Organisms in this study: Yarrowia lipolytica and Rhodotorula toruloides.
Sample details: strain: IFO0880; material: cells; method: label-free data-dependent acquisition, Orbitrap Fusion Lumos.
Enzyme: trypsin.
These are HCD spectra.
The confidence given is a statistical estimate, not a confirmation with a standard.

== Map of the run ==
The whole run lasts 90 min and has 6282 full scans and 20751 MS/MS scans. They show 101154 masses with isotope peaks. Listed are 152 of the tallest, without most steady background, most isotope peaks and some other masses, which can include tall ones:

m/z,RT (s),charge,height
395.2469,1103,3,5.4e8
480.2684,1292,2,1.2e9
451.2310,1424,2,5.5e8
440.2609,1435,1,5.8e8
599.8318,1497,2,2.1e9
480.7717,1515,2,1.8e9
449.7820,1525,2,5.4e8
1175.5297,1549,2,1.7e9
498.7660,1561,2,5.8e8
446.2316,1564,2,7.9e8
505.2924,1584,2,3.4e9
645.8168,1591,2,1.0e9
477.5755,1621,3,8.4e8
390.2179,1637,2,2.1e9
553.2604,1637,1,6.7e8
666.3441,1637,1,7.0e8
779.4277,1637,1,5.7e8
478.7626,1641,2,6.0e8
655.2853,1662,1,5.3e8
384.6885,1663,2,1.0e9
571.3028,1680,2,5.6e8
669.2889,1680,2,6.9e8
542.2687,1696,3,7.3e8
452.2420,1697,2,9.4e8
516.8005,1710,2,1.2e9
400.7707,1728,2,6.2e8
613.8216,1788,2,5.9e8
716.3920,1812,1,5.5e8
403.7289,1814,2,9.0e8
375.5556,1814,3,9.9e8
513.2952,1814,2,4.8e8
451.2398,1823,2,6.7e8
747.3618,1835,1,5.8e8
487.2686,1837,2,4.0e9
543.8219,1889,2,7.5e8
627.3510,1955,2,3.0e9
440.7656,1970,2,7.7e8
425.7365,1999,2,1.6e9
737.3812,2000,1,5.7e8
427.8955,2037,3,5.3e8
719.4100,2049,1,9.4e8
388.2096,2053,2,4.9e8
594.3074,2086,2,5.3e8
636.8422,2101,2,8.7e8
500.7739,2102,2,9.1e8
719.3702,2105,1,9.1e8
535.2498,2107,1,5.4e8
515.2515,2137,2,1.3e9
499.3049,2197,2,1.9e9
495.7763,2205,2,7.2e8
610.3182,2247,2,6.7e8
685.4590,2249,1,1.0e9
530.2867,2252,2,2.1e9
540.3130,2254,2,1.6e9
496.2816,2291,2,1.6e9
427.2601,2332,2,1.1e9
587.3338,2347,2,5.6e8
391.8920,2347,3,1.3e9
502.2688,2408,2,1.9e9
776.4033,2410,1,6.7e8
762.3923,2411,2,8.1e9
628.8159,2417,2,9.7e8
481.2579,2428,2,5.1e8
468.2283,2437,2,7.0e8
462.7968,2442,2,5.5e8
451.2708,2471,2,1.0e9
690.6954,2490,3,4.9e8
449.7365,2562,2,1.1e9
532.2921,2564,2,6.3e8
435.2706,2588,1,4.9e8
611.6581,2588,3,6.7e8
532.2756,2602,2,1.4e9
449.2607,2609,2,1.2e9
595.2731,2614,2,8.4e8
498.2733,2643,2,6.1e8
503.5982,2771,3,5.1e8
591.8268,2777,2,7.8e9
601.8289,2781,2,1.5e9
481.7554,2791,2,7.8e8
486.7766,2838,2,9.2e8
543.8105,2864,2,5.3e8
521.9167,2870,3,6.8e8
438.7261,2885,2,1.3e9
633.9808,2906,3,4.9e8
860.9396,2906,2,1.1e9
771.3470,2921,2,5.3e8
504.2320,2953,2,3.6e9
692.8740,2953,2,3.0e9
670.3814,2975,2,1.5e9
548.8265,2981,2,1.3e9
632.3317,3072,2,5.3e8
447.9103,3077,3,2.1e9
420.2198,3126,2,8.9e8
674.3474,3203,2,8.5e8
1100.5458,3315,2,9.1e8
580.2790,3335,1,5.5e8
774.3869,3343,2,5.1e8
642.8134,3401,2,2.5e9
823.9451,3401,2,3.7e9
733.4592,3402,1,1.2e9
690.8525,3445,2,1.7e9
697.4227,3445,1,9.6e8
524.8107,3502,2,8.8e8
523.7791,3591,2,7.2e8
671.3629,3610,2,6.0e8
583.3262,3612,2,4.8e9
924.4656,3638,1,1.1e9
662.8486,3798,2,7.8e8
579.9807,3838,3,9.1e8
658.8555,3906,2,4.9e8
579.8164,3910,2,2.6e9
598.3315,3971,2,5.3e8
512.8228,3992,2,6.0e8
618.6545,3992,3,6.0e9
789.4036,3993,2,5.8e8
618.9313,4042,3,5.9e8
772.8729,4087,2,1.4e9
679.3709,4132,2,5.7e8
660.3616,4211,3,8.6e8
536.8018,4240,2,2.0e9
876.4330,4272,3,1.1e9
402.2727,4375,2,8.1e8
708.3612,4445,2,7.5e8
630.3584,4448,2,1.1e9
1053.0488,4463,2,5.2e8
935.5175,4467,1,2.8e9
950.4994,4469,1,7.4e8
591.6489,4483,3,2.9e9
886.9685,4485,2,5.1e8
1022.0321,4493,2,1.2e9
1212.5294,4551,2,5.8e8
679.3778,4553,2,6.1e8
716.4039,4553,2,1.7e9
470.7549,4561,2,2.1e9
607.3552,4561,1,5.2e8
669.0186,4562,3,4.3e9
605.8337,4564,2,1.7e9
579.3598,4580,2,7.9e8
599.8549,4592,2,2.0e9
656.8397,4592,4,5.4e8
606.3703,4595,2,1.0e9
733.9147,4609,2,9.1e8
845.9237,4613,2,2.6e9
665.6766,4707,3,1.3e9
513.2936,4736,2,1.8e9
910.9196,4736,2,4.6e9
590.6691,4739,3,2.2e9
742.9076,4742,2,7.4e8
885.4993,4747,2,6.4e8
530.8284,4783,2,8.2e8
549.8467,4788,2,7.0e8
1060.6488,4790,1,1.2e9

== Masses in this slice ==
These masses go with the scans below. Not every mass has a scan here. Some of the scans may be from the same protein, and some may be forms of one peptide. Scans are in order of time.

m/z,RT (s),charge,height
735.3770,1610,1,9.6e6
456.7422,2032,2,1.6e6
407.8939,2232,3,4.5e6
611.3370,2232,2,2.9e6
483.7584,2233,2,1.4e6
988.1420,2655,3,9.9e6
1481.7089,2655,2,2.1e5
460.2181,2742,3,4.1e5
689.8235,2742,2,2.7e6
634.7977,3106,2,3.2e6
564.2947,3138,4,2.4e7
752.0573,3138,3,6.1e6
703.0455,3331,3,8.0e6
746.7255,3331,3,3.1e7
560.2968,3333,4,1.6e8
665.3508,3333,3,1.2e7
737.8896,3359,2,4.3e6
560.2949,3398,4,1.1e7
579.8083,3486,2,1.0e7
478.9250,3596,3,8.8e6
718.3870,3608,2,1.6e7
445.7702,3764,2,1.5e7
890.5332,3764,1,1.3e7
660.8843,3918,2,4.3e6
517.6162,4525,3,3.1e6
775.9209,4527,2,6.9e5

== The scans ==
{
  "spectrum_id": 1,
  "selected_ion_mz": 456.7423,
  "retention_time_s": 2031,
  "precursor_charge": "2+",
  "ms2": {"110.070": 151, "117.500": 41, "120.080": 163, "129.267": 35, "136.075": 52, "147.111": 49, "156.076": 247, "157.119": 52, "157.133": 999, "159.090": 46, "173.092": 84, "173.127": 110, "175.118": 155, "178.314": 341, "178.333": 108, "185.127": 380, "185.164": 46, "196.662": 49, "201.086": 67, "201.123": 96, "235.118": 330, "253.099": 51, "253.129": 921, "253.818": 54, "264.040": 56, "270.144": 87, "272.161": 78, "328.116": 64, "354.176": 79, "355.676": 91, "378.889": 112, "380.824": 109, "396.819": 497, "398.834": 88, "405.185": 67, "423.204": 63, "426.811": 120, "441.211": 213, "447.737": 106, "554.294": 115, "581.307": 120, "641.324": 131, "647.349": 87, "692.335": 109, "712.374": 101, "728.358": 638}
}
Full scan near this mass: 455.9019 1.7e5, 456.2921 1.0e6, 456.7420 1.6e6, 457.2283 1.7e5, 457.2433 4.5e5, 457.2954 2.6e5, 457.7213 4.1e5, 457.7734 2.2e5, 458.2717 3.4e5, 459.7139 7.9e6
Ion assignments: 156.076 y1 | 253.129 y2 | 354.176 y3 | 441.211 y4 | 554.294 y5 | 641.324 y6 | 728.358 y7 | 185.127 b2 | 272.161 b3 | 235.118 y2-H2O | 423.204 y4-H2O | 355.676 y7-H2O²⁺ | 157.133 a2 | 447.737 parent-H2O²⁺ | 173.127 int LS-CO | 201.123 int LS | 110.070 Imm-H
Leading candidate: ALSSLSTPH
Confidence in the match: 0.99
Protein: isoleucine--tRNA ligase (FGENESH: predicted gene_7.413, A0A0K3CHQ3)

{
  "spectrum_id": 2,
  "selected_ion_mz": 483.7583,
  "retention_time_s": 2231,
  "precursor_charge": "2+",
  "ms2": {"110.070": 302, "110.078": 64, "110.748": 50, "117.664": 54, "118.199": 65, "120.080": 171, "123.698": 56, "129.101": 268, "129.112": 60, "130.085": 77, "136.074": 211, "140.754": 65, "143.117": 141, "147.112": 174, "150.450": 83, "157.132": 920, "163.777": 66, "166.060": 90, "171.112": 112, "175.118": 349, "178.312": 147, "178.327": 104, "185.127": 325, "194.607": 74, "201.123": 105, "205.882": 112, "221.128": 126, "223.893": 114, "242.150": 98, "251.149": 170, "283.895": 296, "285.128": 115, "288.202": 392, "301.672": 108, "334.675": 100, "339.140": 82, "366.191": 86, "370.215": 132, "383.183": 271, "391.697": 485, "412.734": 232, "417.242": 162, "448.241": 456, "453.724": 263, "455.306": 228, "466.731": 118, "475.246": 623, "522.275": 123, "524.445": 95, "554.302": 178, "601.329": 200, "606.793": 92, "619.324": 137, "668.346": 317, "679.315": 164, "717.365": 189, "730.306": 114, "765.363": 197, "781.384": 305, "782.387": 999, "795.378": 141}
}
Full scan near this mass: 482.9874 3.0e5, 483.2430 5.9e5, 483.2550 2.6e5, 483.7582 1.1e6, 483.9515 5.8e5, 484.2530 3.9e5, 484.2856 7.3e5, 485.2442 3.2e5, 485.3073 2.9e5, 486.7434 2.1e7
Ion assignments: 175.118 y1 | 288.202 y2 | 417.242 y3 | 554.302 y4 | 668.346 y5 | 334.675 y5²⁺ | 782.387 y6 | 391.697 y6²⁺ | 448.241 y7²⁺ | 185.127 b2 | 679.315 b6 | 765.363 y6-NH3 | 383.183 y6-NH3²⁺ | 157.132 a2 | 475.246 parent-NH3²⁺ | 110.070 Imm-H | 129.112 Imm-R
Leading candidate: ALNNHELR
Confidence in the match: 0.99
Protein: U4/U6 snRNA-associated-splicing factor PRP24 (AAT19DRAFT_11173, A0A2S9ZXG1)

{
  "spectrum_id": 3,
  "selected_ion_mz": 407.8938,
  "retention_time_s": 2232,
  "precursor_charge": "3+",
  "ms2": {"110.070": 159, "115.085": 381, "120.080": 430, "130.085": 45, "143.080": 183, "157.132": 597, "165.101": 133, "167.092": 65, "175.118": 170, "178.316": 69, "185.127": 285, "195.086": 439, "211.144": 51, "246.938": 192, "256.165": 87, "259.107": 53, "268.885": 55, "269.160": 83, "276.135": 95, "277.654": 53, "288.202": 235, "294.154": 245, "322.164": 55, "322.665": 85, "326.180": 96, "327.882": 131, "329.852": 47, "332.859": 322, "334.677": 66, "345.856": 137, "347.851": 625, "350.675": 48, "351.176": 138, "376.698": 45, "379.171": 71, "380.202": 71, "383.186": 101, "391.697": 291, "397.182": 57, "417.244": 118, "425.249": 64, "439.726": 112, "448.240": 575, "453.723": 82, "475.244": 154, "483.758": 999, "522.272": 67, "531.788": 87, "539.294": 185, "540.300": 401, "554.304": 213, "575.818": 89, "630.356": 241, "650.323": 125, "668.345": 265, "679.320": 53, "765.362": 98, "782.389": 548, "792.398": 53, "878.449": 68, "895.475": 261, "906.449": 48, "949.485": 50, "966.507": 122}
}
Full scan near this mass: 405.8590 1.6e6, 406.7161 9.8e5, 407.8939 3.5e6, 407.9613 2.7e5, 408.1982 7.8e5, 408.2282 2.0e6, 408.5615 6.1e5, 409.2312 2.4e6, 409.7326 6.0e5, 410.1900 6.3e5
Against scan 2, this peptide measures about 255.16 Da heavier. The two peak together, so the shorter may have broken off the longer in the ion source. Shared peaks include that scan's y2, y3, y4, y5, y5²⁺, y6, y6²⁺ and y7²⁺.
Ion assignments: 175.118 y1 | 288.202 y2 | 417.244 y3 | 554.304 y4 | 277.654 y4²⁺ | 668.345 y5 | 334.677 y5²⁺ | 782.389 y6 | 391.697 y6²⁺ | 895.475 y7 | 448.240 y7²⁺ | 966.507 y8 | 483.758 y8²⁺ | 540.300 y9²⁺ | 575.818 y10²⁺ | 143.080 b2 | 256.165 b3 | 765.362 y6-NH3 | 383.186 y6-NH3²⁺ | 878.449 y7-NH3 | 439.726 y7-NH3²⁺ | 949.485 y8-NH3 | 475.244 y8-NH3²⁺ | 531.788 y9-NH3²⁺ | 115.085 a2 | 157.132 int AL-CO | 185.127 int AL | 110.070 Imm-H
Leading candidate: AALALNNHELR
Confidence in the match: 0.99
Protein: U4/U6 snRNA-associated-splicing factor PRP24 (AAT19DRAFT_11173, A0A2S9ZXG1)

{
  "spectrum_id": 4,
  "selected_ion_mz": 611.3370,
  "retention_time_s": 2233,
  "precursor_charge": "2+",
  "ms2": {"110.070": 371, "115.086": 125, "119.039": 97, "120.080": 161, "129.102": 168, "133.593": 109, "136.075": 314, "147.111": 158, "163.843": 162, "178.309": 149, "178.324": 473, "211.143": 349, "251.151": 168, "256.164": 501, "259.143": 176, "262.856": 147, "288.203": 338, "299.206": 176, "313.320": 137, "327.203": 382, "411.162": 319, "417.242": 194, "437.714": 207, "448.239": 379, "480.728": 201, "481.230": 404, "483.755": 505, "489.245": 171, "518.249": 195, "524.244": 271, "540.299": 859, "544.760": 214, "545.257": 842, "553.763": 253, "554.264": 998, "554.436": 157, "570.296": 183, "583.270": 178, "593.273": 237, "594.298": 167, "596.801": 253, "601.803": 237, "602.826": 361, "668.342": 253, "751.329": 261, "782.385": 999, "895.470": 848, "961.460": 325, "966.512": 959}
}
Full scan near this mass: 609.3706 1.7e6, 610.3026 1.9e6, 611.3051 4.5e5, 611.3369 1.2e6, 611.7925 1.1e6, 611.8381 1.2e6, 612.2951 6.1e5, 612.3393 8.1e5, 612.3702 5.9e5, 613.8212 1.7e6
The same neutral mass as scan 3, at another charge and at about the same time. Shared peaks include scan 3's y3, y5, y6, y7, y7²⁺, y8, y8²⁺ and y9²⁺.
Ion assignments: 288.203 y2 | 417.242 y3 | 668.342 y5 | 782.385 y6 | 895.470 y7 | 448.239 y7²⁺ | 966.512 y8 | 483.755 y8²⁺ | 540.299 y9²⁺ | 256.164 b3 | 327.203 b4 | 115.086 a2 | 299.206 a4 | 602.826 parent-NH3²⁺ | 110.070 Imm-H
Leading candidate: AALALNNHELR
Confidence in the match: 0.99
Protein: U4/U6 snRNA-associated-splicing factor PRP24 (AAT19DRAFT_11173, A0A2S9ZXG1)

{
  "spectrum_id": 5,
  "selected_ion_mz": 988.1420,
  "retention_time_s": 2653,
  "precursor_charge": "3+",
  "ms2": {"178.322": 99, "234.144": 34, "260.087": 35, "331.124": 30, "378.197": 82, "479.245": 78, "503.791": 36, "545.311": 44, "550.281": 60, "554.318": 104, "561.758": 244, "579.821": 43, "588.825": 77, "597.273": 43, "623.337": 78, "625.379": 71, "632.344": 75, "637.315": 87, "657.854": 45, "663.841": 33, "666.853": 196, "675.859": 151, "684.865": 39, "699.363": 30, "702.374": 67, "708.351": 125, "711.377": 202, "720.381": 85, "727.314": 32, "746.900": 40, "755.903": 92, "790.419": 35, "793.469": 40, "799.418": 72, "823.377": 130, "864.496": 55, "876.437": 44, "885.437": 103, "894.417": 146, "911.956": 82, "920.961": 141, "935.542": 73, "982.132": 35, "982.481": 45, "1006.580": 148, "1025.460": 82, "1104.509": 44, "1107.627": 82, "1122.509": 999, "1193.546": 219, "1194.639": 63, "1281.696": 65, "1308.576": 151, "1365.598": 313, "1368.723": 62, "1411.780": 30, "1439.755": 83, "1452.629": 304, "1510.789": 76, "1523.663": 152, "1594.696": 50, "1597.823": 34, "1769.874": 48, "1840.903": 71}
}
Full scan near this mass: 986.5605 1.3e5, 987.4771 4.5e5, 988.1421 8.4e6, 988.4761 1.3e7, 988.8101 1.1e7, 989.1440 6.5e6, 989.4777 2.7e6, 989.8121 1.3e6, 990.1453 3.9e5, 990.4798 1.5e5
Ion assignments: 234.144 y2 | 378.197 y4 | 479.245 y5 | 550.281 y6 | 637.315 y7 | 708.351 y8 | 823.377 y9 | 894.417 y10 | 1025.460 y11 | 1122.509 y12 | 561.758 y12²⁺ | 1193.546 y13 | 597.273 y13²⁺ | 1308.576 y14 | 1365.598 y15 | 1452.629 y16 | 1523.663 y17 | 1594.696 y18 | 625.379 b7 | 793.469 b9 | 864.496 b10 | 935.542 b11 | 1006.580 b12 | 503.791 b12²⁺ | 1107.627 b13 | 554.318 b13²⁺ | 1194.639 b14 | 1281.696 b15 | 1368.723 b16 | 684.865 b16²⁺ | 1439.755 b17 | 720.381 b17²⁺ | 1510.789 b18 | 755.903 b18²⁺ | 1597.823 b19 | 799.418 b19²⁺ | 1769.874 b21 | 885.437 b21²⁺ | 1840.903 b22 | 920.961 b22²⁺ | 1104.509 y12-H2O | 545.311 b13-H2O²⁺ | 588.825 b14-H2O²⁺ | 632.344 b15-H2O²⁺ | 675.859 b16-H2O²⁺ | 711.377 b17-H2O²⁺ | 746.900 b18-H2O²⁺ | 790.419 b19-H2O²⁺ | 876.437 b21-H2O²⁺ | 911.956 b22-H2O²⁺ | 982.132 parent-H2O³⁺ | 982.481 parent-NH3³⁺ | 260.087 int SGD | 331.124 int ASGD
Leading candidate: LGLGAGRPAAAATSSSAASGDAPMADASATGSSK
Confidence in the match: 0.99
Protein: U4/U6 snRNA-associated-splicing factor PRP24 (AAT19DRAFT_11173, A0A2S9ZXG1)

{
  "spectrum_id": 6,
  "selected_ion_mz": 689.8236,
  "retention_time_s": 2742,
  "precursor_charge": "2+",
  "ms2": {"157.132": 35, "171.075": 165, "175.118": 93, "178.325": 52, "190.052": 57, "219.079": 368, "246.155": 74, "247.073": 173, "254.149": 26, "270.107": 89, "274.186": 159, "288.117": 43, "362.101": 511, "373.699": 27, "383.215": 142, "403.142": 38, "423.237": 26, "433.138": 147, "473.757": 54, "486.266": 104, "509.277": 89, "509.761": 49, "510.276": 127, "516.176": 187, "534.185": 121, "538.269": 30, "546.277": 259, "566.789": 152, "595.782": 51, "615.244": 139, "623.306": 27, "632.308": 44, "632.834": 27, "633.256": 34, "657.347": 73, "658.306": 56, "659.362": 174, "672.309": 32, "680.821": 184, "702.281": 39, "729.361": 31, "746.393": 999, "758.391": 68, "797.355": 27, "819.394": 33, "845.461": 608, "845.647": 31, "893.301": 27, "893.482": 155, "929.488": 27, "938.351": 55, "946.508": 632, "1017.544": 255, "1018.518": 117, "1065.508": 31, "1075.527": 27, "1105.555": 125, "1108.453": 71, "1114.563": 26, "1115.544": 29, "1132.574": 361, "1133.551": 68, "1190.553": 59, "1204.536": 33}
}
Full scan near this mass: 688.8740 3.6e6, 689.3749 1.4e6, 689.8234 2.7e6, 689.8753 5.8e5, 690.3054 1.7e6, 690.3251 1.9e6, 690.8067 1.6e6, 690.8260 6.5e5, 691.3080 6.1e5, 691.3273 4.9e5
Ion assignments: 175.118 y1 | 246.155 y2 | 383.215 y3 | 546.277 y4 | 659.362 y5 | 746.393 y6 | 373.699 y6²⁺ | 845.461 y7 | 423.237 y7²⁺ | 946.508 y8 | 473.757 y8²⁺ | 1017.544 y9 | 509.277 y9²⁺ | 1132.574 y10 | 566.789 y10²⁺ | 632.308 y11²⁺ | 247.073 b2 | 362.101 b3 | 433.138 b4 | 534.185 b5 | 633.256 b6 | 1204.536 b11 | 729.361 y6-NH3 | 929.488 y8-NH3 | 1114.563 y10-H2O | 1115.544 y10-NH3 | 623.306 y11-H2O²⁺ | 516.176 b5-H2O | 615.244 b6-H2O | 702.281 b7-H2O | 219.079 a2 | 680.821 parent-H2O²⁺ | 270.107 int DAT-H2O | 288.117 int DAT
Leading candidate: DMDATVSLYHAR
Confidence in the match: 0.99
Protein: U4/U6 snRNA-associated-splicing factor PRP24 (AAT19DRAFT_11173, A0A2S9ZXG1)

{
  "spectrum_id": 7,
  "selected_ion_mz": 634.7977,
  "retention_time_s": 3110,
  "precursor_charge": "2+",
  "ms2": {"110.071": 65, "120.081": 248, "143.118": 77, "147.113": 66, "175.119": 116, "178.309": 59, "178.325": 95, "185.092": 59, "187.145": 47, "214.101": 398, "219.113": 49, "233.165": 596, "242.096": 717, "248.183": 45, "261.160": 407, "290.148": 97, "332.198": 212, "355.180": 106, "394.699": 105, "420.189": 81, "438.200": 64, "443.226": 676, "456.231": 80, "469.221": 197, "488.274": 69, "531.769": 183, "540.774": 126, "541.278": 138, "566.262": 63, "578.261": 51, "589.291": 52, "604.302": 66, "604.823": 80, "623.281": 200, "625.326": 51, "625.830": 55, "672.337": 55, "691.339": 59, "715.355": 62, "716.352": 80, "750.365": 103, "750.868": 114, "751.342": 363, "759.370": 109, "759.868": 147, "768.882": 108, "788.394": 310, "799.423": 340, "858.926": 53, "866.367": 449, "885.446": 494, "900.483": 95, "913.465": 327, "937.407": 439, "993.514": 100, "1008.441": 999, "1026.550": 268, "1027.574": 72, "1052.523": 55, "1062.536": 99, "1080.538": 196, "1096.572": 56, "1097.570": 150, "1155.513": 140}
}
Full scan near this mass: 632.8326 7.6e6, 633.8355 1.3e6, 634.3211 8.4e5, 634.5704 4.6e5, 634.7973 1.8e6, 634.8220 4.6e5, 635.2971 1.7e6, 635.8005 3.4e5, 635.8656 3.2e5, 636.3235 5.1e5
Ion assignments: 175.119 y1 | 290.148 y2 | 566.262 y4 | 623.281 y5 | 751.342 y7 | 866.367 y8 | 937.407 y9 | 1008.441 y10 | 1155.513 y11 | 578.261 y11²⁺ | 261.160 b2 | 332.198 b3 | 233.165 a2 | 120.081 Imm-F
Leading candidate: LFAADGAGFEDR
Confidence in the match: 0.99
Protein: GTPase-activating protein gyp10 (FGENESH: predicted gene_2.200, A0A0K3C9G1)

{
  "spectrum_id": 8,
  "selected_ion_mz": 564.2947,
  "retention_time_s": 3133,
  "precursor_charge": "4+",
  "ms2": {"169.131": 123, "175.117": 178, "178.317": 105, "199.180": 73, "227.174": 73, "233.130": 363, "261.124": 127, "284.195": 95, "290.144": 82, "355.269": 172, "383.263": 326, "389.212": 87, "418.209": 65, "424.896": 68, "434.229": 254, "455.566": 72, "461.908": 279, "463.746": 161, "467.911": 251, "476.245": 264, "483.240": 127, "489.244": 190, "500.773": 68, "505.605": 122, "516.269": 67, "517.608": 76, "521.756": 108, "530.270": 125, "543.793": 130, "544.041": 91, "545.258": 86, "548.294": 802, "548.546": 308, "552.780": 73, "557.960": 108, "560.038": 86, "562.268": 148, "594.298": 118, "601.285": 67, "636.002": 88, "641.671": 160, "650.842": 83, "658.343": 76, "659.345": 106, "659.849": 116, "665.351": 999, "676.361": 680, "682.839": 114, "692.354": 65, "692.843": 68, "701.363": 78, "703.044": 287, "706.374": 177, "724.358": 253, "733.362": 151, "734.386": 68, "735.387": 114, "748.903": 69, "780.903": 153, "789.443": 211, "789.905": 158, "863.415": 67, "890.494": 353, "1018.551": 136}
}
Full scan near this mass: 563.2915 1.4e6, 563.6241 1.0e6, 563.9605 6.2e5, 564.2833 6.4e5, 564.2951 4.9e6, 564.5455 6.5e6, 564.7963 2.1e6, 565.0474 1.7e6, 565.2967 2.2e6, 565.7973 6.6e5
Ion assignments: 175.117 y1 | 290.144 y2 | 389.212 y3 | 476.245 y4 | 676.361 y6 | 789.443 y7 | 890.494 y8 | 1018.551 y9 | 641.671 y17³⁺ | 665.351 y18³⁺ | 703.044 y19³⁺ | 261.124 b2 | 562.268 b10²⁺ | 682.839 b12²⁺ | 455.566 b12³⁺ | 733.362 b13²⁺ | 489.244 b13³⁺ | 789.905 b14²⁺ | 500.773 y9-H2O²⁺ | 724.358 b13-H2O²⁺ | 780.903 b14-H2O²⁺ | 233.130 a2 | 548.294 parent-CH4SO⁴⁺ | 560.038 parent-NH3⁴⁺ | 199.180 int LI-CO | 227.174 int LI | 548.546 parent-CH4SO⁴⁺ M+1
Leading candidate: M(ox)LAQSDRPAHIQTLISSVDR
Confidence in the match: 0.99
Protein: Eukaryotic translation initiation factor 3 subunit K (FGENESH: predicted gene_16.28, A0A0K3CV10)

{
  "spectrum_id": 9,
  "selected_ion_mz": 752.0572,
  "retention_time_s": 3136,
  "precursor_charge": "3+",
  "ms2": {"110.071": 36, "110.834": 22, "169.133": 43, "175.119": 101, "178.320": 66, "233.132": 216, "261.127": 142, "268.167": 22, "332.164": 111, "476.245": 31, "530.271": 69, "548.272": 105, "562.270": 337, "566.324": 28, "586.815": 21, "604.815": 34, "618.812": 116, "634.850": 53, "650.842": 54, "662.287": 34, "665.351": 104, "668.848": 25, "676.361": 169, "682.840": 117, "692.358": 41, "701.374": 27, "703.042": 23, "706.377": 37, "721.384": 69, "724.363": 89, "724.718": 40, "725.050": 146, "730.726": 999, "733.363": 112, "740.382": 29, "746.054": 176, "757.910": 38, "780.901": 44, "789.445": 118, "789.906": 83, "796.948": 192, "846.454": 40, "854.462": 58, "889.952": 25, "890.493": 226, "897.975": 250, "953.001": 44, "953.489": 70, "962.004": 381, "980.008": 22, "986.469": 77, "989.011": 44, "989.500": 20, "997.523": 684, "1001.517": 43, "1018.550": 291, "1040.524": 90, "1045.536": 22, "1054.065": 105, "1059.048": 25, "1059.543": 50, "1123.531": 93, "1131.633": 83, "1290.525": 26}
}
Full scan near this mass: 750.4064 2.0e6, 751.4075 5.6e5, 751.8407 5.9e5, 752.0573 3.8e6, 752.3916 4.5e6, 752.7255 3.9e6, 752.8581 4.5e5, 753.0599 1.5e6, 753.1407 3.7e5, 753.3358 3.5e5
The same neutral mass as scan 8, in a different charge state and at about the same time. Recurring here: that scan's y1, y4, y6, y7, y8, y9, y18³⁺ and y19³⁺.
Ion assignments: 175.119 y1 | 476.245 y4 | 676.361 y6 | 789.445 y7 | 890.493 y8 | 1018.550 y9 | 1131.633 y10 | 566.324 y10²⁺ | 634.850 y11²⁺ | 796.948 y14²⁺ | 854.462 y15²⁺ | 897.975 y16²⁺ | 962.004 y17²⁺ | 997.523 y18²⁺ | 665.351 y18³⁺ | 1054.065 y19²⁺ | 703.042 y19³⁺ | 261.127 b2 | 332.164 b3 | 662.287 b6 | 986.469 b9 | 1123.531 b10 | 562.270 b10²⁺ | 618.812 b11²⁺ | 682.840 b12²⁺ | 733.363 b13²⁺ | 789.906 b14²⁺ | 846.454 b15²⁺ | 1040.524 b19²⁺ | 1001.517 y9-NH3 | 953.001 y17-H2O²⁺ | 953.489 y17-NH3²⁺ | 989.011 y18-NH3²⁺ | 268.167 b3-CH4SO | 724.363 b13-H2O²⁺ | 780.901 b14-H2O²⁺ | 233.132 a2 | 730.726 parent-CH4SO³⁺ | 746.054 parent-H2O³⁺ | 110.071 Imm-H
Leading candidate: M(ox)LAQSDRPAHIQTLISSVDR
Confidence in the match: 0.99
Protein: Eukaryotic translation initiation factor 3 subunit K (FGENESH: predicted gene_16.28, A0A0K3CV10)

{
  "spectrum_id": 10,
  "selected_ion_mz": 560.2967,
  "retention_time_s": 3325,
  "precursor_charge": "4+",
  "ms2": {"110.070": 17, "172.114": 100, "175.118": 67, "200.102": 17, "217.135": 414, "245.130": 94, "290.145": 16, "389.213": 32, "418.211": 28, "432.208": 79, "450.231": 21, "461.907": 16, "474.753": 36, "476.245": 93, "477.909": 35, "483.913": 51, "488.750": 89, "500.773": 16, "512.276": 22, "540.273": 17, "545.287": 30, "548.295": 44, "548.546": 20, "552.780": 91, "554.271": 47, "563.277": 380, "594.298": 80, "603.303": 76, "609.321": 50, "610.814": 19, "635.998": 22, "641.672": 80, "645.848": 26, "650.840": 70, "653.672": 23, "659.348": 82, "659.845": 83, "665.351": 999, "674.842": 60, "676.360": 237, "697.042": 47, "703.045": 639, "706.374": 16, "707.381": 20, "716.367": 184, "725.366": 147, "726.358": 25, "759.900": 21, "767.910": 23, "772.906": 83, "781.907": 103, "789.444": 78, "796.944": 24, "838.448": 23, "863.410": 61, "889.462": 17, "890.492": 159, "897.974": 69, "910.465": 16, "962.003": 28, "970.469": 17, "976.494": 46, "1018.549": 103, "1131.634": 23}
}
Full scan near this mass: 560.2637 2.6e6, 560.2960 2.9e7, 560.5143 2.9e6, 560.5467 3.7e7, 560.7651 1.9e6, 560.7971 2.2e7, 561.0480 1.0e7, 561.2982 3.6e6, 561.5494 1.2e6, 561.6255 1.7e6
Relative to scan 8, this peptide measures about 15.99 Da lighter. Shared peaks include that scan's y4, y6, y7, y8, y9, y17³⁺, y18³⁺ and y19³⁺. Shifted by that mass, divided by the ion's charge: that scan's b2 to 245.130, b10²⁺ to 554.271, b12²⁺ to 674.842, b13²⁺ to 725.366, b13³⁺ to 483.913.
Ion assignments: 175.118 y1 | 290.145 y2 | 389.213 y3 | 476.245 y4 | 563.277 y5 | 676.360 y6 | 789.444 y7 | 890.492 y8 | 1018.549 y9 | 1131.634 y10 | 796.944 y14²⁺ | 897.974 y16²⁺ | 962.003 y17²⁺ | 641.672 y17³⁺ | 665.351 y18³⁺ | 703.045 y19³⁺ | 245.130 b2 | 970.469 b9 | 554.271 b10²⁺ | 610.814 b11²⁺ | 674.842 b12²⁺ | 725.366 b13²⁺ | 483.913 b13³⁺ | 781.907 b14²⁺ | 838.448 b15²⁺ | 500.773 y9-H2O²⁺ | 889.462 y16-NH3²⁺ | 716.367 b13-H2O²⁺ | 772.906 b14-H2O²⁺ | 217.135 a2 | 200.102 int AQ | 110.070 Imm-H
Leading candidate: MLAQSDRPAHIQTLISSVDR
Confidence in the match: 0.99
Protein: Eukaryotic translation initiation factor 3 subunit K (FGENESH: predicted gene_16.28, A0A0K3CV10)

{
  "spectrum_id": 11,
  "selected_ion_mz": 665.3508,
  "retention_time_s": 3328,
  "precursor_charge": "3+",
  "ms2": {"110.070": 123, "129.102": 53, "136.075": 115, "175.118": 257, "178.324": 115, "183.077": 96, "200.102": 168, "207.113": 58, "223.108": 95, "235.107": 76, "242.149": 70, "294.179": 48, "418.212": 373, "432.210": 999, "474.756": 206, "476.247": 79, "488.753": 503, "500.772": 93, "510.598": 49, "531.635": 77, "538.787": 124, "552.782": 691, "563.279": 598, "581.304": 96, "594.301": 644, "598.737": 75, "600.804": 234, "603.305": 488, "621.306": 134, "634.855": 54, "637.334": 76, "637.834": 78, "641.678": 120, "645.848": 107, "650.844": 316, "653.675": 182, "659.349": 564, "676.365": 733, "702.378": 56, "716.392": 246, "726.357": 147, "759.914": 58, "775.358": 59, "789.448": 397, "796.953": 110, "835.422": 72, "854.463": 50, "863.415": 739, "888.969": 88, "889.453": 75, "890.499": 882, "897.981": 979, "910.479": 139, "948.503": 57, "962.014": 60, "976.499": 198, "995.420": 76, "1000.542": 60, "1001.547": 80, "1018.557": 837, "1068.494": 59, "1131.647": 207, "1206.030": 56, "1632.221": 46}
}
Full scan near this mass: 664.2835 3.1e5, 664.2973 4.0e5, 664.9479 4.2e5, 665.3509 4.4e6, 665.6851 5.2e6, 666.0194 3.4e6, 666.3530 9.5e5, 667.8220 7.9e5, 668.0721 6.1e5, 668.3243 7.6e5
Against scan 10, the neutral mass is about 244.13 Da lighter. The two peak together, so the shorter may have broken off the longer in the ion source. The peaks in common include that scan's y7, y8, y9, y10, y14²⁺, y16²⁺, y17²⁺ and y17³⁺. Shifted by that mass, divided by the ion's charge: that scan's b9 to 726.357 (b7 here), b10²⁺ to 432.210 (b8²⁺ here), b11²⁺ to 488.753 (b9²⁺ here), b12²⁺ to 552.782 (b10²⁺ here), b13²⁺ to 603.305 (b11²⁺ here).
Ion assignments: 175.118 y1 | 476.247 y4 | 563.279 y5 | 676.365 y6 | 789.448 y7 | 890.499 y8 | 1018.557 y9 | 1131.647 y10 | 634.855 y11²⁺ | 796.953 y14²⁺ | 854.463 y15²⁺ | 897.981 y16²⁺ | 962.014 y17²⁺ | 641.678 y17³⁺ | 200.102 b2 | 726.357 b7 | 863.415 b8 | 432.210 b8²⁺ | 976.499 b9 | 488.753 b9²⁺ | 552.782 b10²⁺ | 603.305 b11²⁺ | 716.392 b13²⁺ | 759.914 b14²⁺ | 910.479 b17²⁺ | 1000.542 y9-H2O | 500.772 y9-H2O²⁺ | 888.969 y16-H2O²⁺ | 183.077 b2-NH3 | 594.301 b11-H2O²⁺ | 650.844 b12-H2O²⁺ | 835.422 a8 | 948.503 a9 | 659.349 parent-H2O³⁺ | 242.149 int IQ | 110.070 Imm-H
Leading candidate: AQSDRPAHIQTLISSVDR
Confidence in the match: 0.99
Protein: Eukaryotic translation initiation factor 3 subunit K (FGENESH: predicted gene_16.28, A0A0K3CV10)

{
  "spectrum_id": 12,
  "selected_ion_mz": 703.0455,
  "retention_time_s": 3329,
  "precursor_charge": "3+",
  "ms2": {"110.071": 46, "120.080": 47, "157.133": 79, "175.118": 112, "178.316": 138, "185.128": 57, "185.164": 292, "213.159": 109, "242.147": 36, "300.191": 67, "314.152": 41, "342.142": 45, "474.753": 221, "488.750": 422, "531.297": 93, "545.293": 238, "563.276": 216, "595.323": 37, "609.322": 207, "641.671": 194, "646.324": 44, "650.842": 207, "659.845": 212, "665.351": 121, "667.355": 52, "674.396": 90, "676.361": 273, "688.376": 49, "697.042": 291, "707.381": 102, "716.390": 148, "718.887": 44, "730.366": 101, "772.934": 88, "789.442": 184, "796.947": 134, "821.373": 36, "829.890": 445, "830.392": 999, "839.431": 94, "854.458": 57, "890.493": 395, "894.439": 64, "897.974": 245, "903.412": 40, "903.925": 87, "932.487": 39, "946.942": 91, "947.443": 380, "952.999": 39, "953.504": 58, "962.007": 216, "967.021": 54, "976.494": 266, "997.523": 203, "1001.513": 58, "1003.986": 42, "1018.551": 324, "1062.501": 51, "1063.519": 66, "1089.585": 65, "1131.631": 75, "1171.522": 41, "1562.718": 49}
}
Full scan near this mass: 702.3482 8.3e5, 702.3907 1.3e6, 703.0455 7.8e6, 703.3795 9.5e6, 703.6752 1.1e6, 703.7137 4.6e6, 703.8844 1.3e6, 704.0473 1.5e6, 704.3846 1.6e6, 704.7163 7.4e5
Against scan 11, this peptide measures about 113.08 Da heavier. Shared peaks include scan 11's y8, y9, y10, y14²⁺, y15²⁺, y16²⁺, y17²⁺ and y17³⁺. Moved by the same mass, divided by the ion's charge: scan 11's b7 to 839.431 (b8 here), b8 to 976.494 (b9 here), b8²⁺ to 488.750 (b9²⁺ here), b9 to 1089.585 (b10 here), b9²⁺ to 545.293 (b10²⁺ here).
Ion assignments: 175.118 y1 | 563.276 y5 | 676.361 y6 | 789.442 y7 | 890.493 y8 | 1018.551 y9 | 1131.631 y10 | 718.887 y13²⁺ | 796.947 y14²⁺ | 854.458 y15²⁺ | 897.974 y16²⁺ | 962.007 y17²⁺ | 641.671 y17³⁺ | 997.523 y18²⁺ | 665.351 y18³⁺ | 185.128 b2 | 839.431 b8 | 976.494 b9 | 488.750 b9²⁺ | 1089.585 b10 | 545.293 b10²⁺ | 609.322 b11²⁺ | 659.845 b12²⁺ | 716.390 b13²⁺ | 772.934 b14²⁺ | 952.999 y17-H2O²⁺ | 650.842 b12-H2O²⁺ | 707.381 b13-H2O²⁺ | 157.133 a2 | 697.042 parent-H2O³⁺ | 110.071 Imm-H | 953.504 y17-H2O²⁺ M+1
Leading candidate: LAQSDRPAHIQTLISSVDR
Confidence in the match: 0.99
Protein: Eukaryotic translation initiation factor 3 subunit K (FGENESH: predicted gene_16.28, A0A0K3CV10)

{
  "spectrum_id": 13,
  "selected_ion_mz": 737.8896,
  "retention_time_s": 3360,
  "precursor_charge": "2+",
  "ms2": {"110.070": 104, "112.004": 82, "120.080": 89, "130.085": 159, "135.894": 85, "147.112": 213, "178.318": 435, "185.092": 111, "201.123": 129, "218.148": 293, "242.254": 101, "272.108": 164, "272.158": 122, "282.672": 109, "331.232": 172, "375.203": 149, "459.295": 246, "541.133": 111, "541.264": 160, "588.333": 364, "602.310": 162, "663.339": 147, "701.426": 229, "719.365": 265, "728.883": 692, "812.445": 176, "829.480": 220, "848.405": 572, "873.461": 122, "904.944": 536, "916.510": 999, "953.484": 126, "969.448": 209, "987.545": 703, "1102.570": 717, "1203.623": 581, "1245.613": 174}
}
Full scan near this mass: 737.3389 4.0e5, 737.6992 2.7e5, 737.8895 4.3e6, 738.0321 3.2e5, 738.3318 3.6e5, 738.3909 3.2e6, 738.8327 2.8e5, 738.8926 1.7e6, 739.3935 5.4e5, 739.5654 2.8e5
Ion assignments: 147.112 y1 | 218.148 y2 | 331.232 y3 | 459.295 y4 | 588.333 y5 | 701.426 y6 | 829.480 y7 | 916.510 y8 | 987.545 y9 | 1102.570 y10 | 1203.623 y11 | 602.310 y11²⁺ | 272.158 b3 | 130.085 y1-NH3 | 201.123 y2-NH3 | 812.445 y7-NH3 | 541.264 b6-H2O | 728.883 parent-H2O²⁺
Leading candidate: LGTTDASQLEQLAK
Confidence in the match: 0.99
Protein: Eukaryotic translation initiation factor 3 subunit K (FGENESH: predicted gene_16.28, A0A0K3CV10)

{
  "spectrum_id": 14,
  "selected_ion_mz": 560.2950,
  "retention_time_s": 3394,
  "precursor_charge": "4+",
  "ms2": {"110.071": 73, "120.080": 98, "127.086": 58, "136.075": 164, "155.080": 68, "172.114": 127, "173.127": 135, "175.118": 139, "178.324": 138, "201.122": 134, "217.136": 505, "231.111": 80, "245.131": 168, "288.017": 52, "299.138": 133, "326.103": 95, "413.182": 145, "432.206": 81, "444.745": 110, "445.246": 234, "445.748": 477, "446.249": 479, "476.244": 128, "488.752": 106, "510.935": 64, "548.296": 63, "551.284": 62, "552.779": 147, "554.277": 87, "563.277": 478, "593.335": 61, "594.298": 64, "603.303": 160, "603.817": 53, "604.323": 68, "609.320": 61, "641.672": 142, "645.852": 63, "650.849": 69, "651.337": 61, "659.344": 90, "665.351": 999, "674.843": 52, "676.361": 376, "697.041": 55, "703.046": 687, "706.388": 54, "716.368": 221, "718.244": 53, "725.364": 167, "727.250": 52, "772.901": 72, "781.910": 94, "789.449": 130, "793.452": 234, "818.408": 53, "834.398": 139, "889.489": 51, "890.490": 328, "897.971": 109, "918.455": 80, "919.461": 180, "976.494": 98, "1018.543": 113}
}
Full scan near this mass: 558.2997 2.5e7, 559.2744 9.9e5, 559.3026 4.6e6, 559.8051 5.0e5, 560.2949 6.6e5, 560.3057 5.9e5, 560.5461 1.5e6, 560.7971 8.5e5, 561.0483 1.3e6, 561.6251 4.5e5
The same precursor as scan 10. Recurring here: scan 10's y6, y7, y8, y9, y16²⁺, y17³⁺, y18³⁺ and y19³⁺.
Ion assignments: 175.118 y1 | 476.244 y4 | 563.277 y5 | 676.361 y6 | 789.449 y7 | 890.490 y8 | 445.748 y8²⁺ | 1018.543 y9 | 897.971 y16²⁺ | 641.672 y17³⁺ | 665.351 y18³⁺ | 703.046 y19³⁺ | 245.131 b2 | 554.277 b10²⁺ | 674.843 b12²⁺ | 725.364 b13²⁺ | 781.910 b14²⁺ | 659.344 y6-NH3 | 716.368 b13-H2O²⁺ | 772.901 b14-H2O²⁺ | 217.136 a2 | 173.127 int IS-CO | 201.122 int IS | 110.071 Imm-H | 446.249 y8²⁺ M+1
Leading candidate: MLAQSDRPAHIQTLISSVDR
Confidence in the match: 0.99
Protein: Eukaryotic translation initiation factor 3 subunit K (FGENESH: predicted gene_16.28, A0A0K3CV10)

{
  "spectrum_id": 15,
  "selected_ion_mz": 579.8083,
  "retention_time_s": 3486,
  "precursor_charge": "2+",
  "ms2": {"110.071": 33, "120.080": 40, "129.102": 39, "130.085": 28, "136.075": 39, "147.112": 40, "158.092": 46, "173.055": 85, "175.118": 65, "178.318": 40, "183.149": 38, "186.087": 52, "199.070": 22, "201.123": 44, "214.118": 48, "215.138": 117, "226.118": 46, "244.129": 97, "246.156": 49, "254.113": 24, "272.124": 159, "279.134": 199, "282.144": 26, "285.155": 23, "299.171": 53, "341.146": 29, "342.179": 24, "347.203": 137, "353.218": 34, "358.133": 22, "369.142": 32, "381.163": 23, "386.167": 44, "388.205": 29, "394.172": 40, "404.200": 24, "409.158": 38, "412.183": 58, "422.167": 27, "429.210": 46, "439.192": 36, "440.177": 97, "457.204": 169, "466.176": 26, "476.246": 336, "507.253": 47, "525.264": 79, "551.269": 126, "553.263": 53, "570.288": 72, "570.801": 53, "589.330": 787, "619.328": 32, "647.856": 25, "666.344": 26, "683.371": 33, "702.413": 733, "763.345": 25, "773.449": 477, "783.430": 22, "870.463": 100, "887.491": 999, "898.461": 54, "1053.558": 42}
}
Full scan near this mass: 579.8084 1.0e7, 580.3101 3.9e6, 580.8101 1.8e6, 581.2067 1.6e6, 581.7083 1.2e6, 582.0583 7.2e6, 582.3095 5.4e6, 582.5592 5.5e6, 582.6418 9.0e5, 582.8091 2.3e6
Ion assignments: 175.118 y1 | 246.156 y2 | 347.203 y3 | 476.246 y4 | 589.330 y5 | 702.413 y6 | 773.449 y7 | 887.491 y8 | 173.055 b2 | 272.124 b3 | 386.167 b4 | 457.204 b5 | 570.288 b6 | 683.371 b7 | 158.092 y1-NH3 | 870.463 y8-NH3 | 254.113 b3-H2O | 369.142 b4-NH3 | 439.192 b5-H2O | 440.177 b5-NH3 | 553.263 b6-NH3 | 666.344 b7-NH3 | 244.129 a3 | 429.210 a5 | 570.801 parent-H2O²⁺ | 186.087 int NA | 214.118 int VN | 285.155 int VNA | 299.171 int NAL | 342.179 int GVNA
Leading candidate: DGVNALLETAR
Confidence in the match: 0.99
Protein: isoleucine--tRNA ligase (FGENESH: predicted gene_7.413, A0A0K3CHQ3)

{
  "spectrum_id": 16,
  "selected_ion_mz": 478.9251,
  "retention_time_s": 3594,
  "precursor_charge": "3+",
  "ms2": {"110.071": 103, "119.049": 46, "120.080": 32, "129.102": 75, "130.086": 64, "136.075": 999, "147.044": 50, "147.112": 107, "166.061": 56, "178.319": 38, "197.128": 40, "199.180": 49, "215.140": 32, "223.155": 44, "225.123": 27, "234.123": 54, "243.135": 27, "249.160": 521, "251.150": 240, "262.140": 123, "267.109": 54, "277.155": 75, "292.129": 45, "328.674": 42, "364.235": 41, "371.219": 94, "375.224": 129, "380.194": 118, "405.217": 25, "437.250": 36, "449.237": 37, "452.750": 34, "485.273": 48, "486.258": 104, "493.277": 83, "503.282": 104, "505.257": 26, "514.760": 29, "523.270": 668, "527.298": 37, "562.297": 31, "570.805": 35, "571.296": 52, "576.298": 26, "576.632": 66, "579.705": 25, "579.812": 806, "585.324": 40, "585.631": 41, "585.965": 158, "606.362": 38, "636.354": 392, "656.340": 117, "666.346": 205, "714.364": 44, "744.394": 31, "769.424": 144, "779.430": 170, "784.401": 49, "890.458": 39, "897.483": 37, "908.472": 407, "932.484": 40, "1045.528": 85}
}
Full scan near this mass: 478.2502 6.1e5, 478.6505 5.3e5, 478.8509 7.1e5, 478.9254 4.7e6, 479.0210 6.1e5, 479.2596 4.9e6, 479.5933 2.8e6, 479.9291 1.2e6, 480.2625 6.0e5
Ion assignments: 147.112 y1 | 262.140 y2 | 375.224 y3 | 503.282 y4 | 666.346 y5 | 779.430 y6 | 908.472 y7 | 1045.528 y8 | 523.270 y8²⁺ | 579.812 y9²⁺ | 636.354 y10²⁺ | 277.155 b2 | 527.298 b4 | 656.340 b5 | 328.674 b5²⁺ | 769.424 b6 | 932.484 b7 | 129.102 y1-H2O | 130.086 y1-NH3 | 485.273 y4-H2O | 486.258 y4-NH3 | 890.458 y7-H2O | 514.760 y8-NH3²⁺ | 570.805 y9-H2O²⁺ | 571.296 y9-NH3²⁺ | 249.160 a2 | 215.140 int EL-CO | 223.155 int LH-CO | 225.123 int EL-H2O | 243.135 int EL | 251.150 int LH | 267.109 int HE | 292.129 int YQ | 364.235 int ILH | 380.194 int LHE | 493.277 int ILHE | 110.071 Imm-H | 136.075 Imm-Y
Leading candidate: YILHELYQLDK
Confidence in the match: 0.99
Protein: isoleucine--tRNA ligase (FGENESH: predicted gene_7.413, A0A0K3CHQ3)

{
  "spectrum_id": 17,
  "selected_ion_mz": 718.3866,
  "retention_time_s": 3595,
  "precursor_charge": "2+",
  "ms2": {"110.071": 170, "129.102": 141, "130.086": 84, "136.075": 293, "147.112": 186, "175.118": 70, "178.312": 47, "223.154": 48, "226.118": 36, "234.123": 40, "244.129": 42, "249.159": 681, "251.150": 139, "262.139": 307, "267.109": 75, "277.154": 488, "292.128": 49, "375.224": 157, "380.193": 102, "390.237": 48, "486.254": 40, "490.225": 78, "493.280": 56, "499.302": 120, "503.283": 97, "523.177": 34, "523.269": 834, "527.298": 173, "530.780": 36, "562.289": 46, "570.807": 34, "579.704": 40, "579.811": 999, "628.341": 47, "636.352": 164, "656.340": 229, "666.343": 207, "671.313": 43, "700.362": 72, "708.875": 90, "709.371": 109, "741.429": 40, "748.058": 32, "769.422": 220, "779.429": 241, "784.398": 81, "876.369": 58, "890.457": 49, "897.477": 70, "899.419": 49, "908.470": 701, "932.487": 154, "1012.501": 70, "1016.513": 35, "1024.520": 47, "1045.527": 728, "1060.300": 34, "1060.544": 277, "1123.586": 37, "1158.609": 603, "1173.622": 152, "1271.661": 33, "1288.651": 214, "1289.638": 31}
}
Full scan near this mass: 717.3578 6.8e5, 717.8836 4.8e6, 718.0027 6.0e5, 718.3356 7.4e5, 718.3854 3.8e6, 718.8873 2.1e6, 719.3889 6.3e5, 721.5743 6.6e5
Ion assignments: 147.112 y1 | 262.139 y2 | 375.224 y3 | 503.283 y4 | 666.343 y5 | 779.429 y6 | 908.470 y7 | 1045.527 y8 | 523.269 y8²⁺ | 1158.609 y9 | 579.811 y9²⁺ | 636.352 y10²⁺ | 277.154 b2 | 390.237 b3 | 527.298 b4 | 656.340 b5 | 769.422 b6 | 932.487 b7 | 1060.544 b8 | 530.780 b8²⁺ | 1173.622 b9 | 1288.651 b10 | 129.102 y1-H2O | 130.086 y1-NH3 | 244.129 y2-H2O | 486.254 y4-NH3 | 890.457 y7-H2O | 570.807 y9-H2O²⁺ | 249.159 a2 | 499.302 a4 | 628.341 a5 | 741.429 a6 | 708.875 parent-H2O²⁺ | 709.371 parent-NH3²⁺ | 223.154 int LH-CO | 251.150 int LH | 267.109 int HE | 292.128 int YQ | 380.193 int LHE | 493.280 int ILHE | 110.071 Imm-H | 136.075 Imm-Y
Leading candidate: YILHELYQLDK at M+1
Confidence in the match: 0.99
Protein: isoleucine--tRNA ligase (FGENESH: predicted gene_7.413, A0A0K3CHQ3)

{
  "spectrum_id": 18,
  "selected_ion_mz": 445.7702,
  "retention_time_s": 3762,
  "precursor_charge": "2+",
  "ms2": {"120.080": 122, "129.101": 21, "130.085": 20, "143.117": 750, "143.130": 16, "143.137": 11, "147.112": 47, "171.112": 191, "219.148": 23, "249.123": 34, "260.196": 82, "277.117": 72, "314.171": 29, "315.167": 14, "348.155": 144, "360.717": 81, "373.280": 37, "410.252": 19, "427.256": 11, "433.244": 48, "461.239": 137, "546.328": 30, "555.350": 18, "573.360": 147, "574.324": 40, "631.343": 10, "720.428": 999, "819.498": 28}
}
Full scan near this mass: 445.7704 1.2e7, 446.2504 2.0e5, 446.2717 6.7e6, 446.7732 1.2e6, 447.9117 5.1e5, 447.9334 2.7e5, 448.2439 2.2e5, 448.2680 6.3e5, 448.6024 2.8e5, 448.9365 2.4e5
Ion assignments: 147.112 y1 | 260.196 y2 | 373.280 y3 | 573.360 y5 | 720.428 y6 | 360.717 y6²⁺ | 819.498 y7 | 410.252 y7²⁺ | 171.112 b2 | 631.343 b6 | 129.101 y1-H2O | 130.085 y1-NH3 | 555.350 y5-H2O | 143.117 a2 | 249.123 int FE-CO | 277.117 int FE | 314.171 int EAL | 348.155 int FEA | 427.256 int EALI | 461.239 int FEAL | 120.080 Imm-F
Leading candidate: AVFEALIK
Confidence in the match: 0.99
Protein: Ribosome biogenesis protein Noc4 (FGENESH: predicted gene_2.231, A0A0K3CDE7)

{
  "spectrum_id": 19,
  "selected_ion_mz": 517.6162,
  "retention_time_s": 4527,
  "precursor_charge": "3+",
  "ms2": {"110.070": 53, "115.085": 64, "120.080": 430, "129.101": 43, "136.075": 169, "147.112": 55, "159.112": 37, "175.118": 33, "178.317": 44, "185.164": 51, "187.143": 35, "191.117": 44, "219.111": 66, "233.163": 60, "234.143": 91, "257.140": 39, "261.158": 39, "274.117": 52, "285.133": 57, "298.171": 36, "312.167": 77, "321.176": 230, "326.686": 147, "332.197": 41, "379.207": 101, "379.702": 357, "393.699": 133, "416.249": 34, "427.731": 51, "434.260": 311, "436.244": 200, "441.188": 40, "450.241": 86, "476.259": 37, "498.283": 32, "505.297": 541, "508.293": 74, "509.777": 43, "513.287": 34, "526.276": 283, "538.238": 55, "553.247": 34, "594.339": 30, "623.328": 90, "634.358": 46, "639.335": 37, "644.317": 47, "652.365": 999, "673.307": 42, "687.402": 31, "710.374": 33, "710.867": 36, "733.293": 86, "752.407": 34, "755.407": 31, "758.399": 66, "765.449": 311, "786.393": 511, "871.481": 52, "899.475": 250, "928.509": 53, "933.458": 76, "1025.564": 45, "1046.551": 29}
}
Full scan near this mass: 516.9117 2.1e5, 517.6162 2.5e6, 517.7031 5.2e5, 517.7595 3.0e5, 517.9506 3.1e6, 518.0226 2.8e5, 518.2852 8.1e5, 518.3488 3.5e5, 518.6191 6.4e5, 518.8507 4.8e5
Ion assignments: 147.112 y1 | 234.143 y2 | 321.176 y3 | 434.260 y4 | 505.297 y5 | 652.365 y6 | 326.686 y6²⁺ | 765.449 y7 | 928.509 y8 | 1025.564 y9 | 513.287 y9²⁺ | 379.207 b3 | 526.276 b4 | 623.328 b5 | 312.167 b5²⁺ | 786.393 b6 | 393.699 b6²⁺ | 899.475 b7 | 450.241 b7²⁺ | 1046.551 b8 | 129.101 y1-H2O | 416.249 y4-H2O | 634.358 y6-H2O | 710.374 y12-H2O²⁺ | 710.867 y12-NH3²⁺ | 498.283 a4 | 758.399 a6 | 871.481 a7 | 191.117 int FA-CO | 219.111 int FA | 233.163 int LF-CO | 257.140 int HF-CO | 261.158 int LF | 285.133 int HF | 332.197 int LFA | 110.070 Imm-H | 120.080 Imm-F | 136.075 Imm-Y
Leading candidate: LQHFPYLFALSSK
Confidence in the match: 0.99
Protein: Proteophosphoglycan ppg4 (AAT19DRAFT_10915, A0A2S9ZYB9)

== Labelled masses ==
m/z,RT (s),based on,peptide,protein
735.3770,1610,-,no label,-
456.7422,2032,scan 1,ALSSLSTPH,isoleucine--tRNA ligase (A0A0K3CHQ3)
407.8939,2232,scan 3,AALALNNHELR,U4/U6 snRNA-associated-splicing factor PRP24 (A0A2S9ZXG1)
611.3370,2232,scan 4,AALALNNHELR,U4/U6 snRNA-associated-splicing factor PRP24 (A0A2S9ZXG1)
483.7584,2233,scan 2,ALNNHELR,U4/U6 snRNA-associated-splicing factor PRP24 (A0A2S9ZXG1)
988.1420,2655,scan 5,LGLGAGRPAAAATSSSAASGDAPMADASATGSSK,U4/U6 snRNA-associated-splicing factor PRP24 (A0A2S9ZXG1)
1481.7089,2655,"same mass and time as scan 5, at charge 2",LGLGAGRPAAAATSSSAASGDAPMADASATGSSK,U4/U6 snRNA-associated-splicing factor PRP24 (A0A2S9ZXG1)
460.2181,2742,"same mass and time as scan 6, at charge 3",DMDATVSLYHAR,U4/U6 snRNA-associated-splicing factor PRP24 (A0A2S9ZXG1)
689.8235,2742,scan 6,DMDATVSLYHAR,U4/U6 snRNA-associated-splicing factor PRP24 (A0A2S9ZXG1)
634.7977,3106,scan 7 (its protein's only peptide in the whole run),LFAADGAGFEDR,GTPase-activating protein gyp10 (A0A0K3C9G1) (rests on one peptide)
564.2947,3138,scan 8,M(ox)LAQSDRPAHIQTLISSVDR,Eukaryotic translation initiation factor 3 subunit K (A0A0K3CV10)
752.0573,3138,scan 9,M(ox)LAQSDRPAHIQTLISSVDR,Eukaryotic translation initiation factor 3 subunit K (A0A0K3CV10)
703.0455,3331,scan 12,LAQSDRPAHIQTLISSVDR,Eukaryotic translation initiation factor 3 subunit K (A0A0K3CV10)
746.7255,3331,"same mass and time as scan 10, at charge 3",MLAQSDRPAHIQTLISSVDR,Eukaryotic translation initiation factor 3 subunit K (A0A0K3CV10)
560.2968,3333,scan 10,MLAQSDRPAHIQTLISSVDR,Eukaryotic translation initiation factor 3 subunit K (A0A0K3CV10)
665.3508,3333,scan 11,AQSDRPAHIQTLISSVDR,Eukaryotic translation initiation factor 3 subunit K (A0A0K3CV10)
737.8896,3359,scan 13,LGTTDASQLEQLAK,Eukaryotic translation initiation factor 3 subunit K (A0A0K3CV10)
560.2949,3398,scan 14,MLAQSDRPAHIQTLISSVDR,Eukaryotic translation initiation factor 3 subunit K (A0A0K3CV10)
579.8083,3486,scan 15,DGVNALLETAR,isoleucine--tRNA ligase (A0A0K3CHQ3)
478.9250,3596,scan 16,YILHELYQLDK,isoleucine--tRNA ligase (A0A0K3CHQ3)
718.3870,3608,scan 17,YILHELYQLDK at M+1,isoleucine--tRNA ligase (A0A0K3CHQ3)
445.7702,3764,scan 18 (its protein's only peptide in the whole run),AVFEALIK,Ribosome biogenesis protein Noc4 (A0A0K3CDE7) (rests on one peptide)
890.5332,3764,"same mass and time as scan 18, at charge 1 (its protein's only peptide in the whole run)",AVFEALIK,Ribosome biogenesis protein Noc4 (A0A0K3CDE7) (rests on one peptide)
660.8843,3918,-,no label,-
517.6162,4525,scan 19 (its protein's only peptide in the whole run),LQHFPYLFALSSK,Proteophosphoglycan ppg4 (A0A2S9ZYB9) (rests on one peptide)
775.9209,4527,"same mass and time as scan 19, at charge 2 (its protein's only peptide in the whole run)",LQHFPYLFALSSK,Proteophosphoglycan ppg4 (A0A2S9ZYB9) (rests on one peptide)

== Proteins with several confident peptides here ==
- Scans 1, 15, 16 and 17: 3 peptides of isoleucine--tRNA ligase (FGENESH: predicted gene_7.413, A0A0K3CHQ3). These scans cover residues 151-159, 798-808 and 935-945 of its 1081 residues.
- Scans 2, 3, 4, 5 and 6: 4 peptides of U4/U6 snRNA-associated-splicing factor PRP24 (AAT19DRAFT_11173, A0A2S9ZXG1). These scans cover residues 383-394, 842-852 and 1001-1034 of its 1049 residues.
- Scans 8, 9, 10, 11, 12, 13 and 14: 4 peptides of Eukaryotic translation initiation factor 3 subunit K (FGENESH: predicted gene_16.28, A0A0K3CV10). These scans cover residues 1-20 and 213-226 of its 270 residues.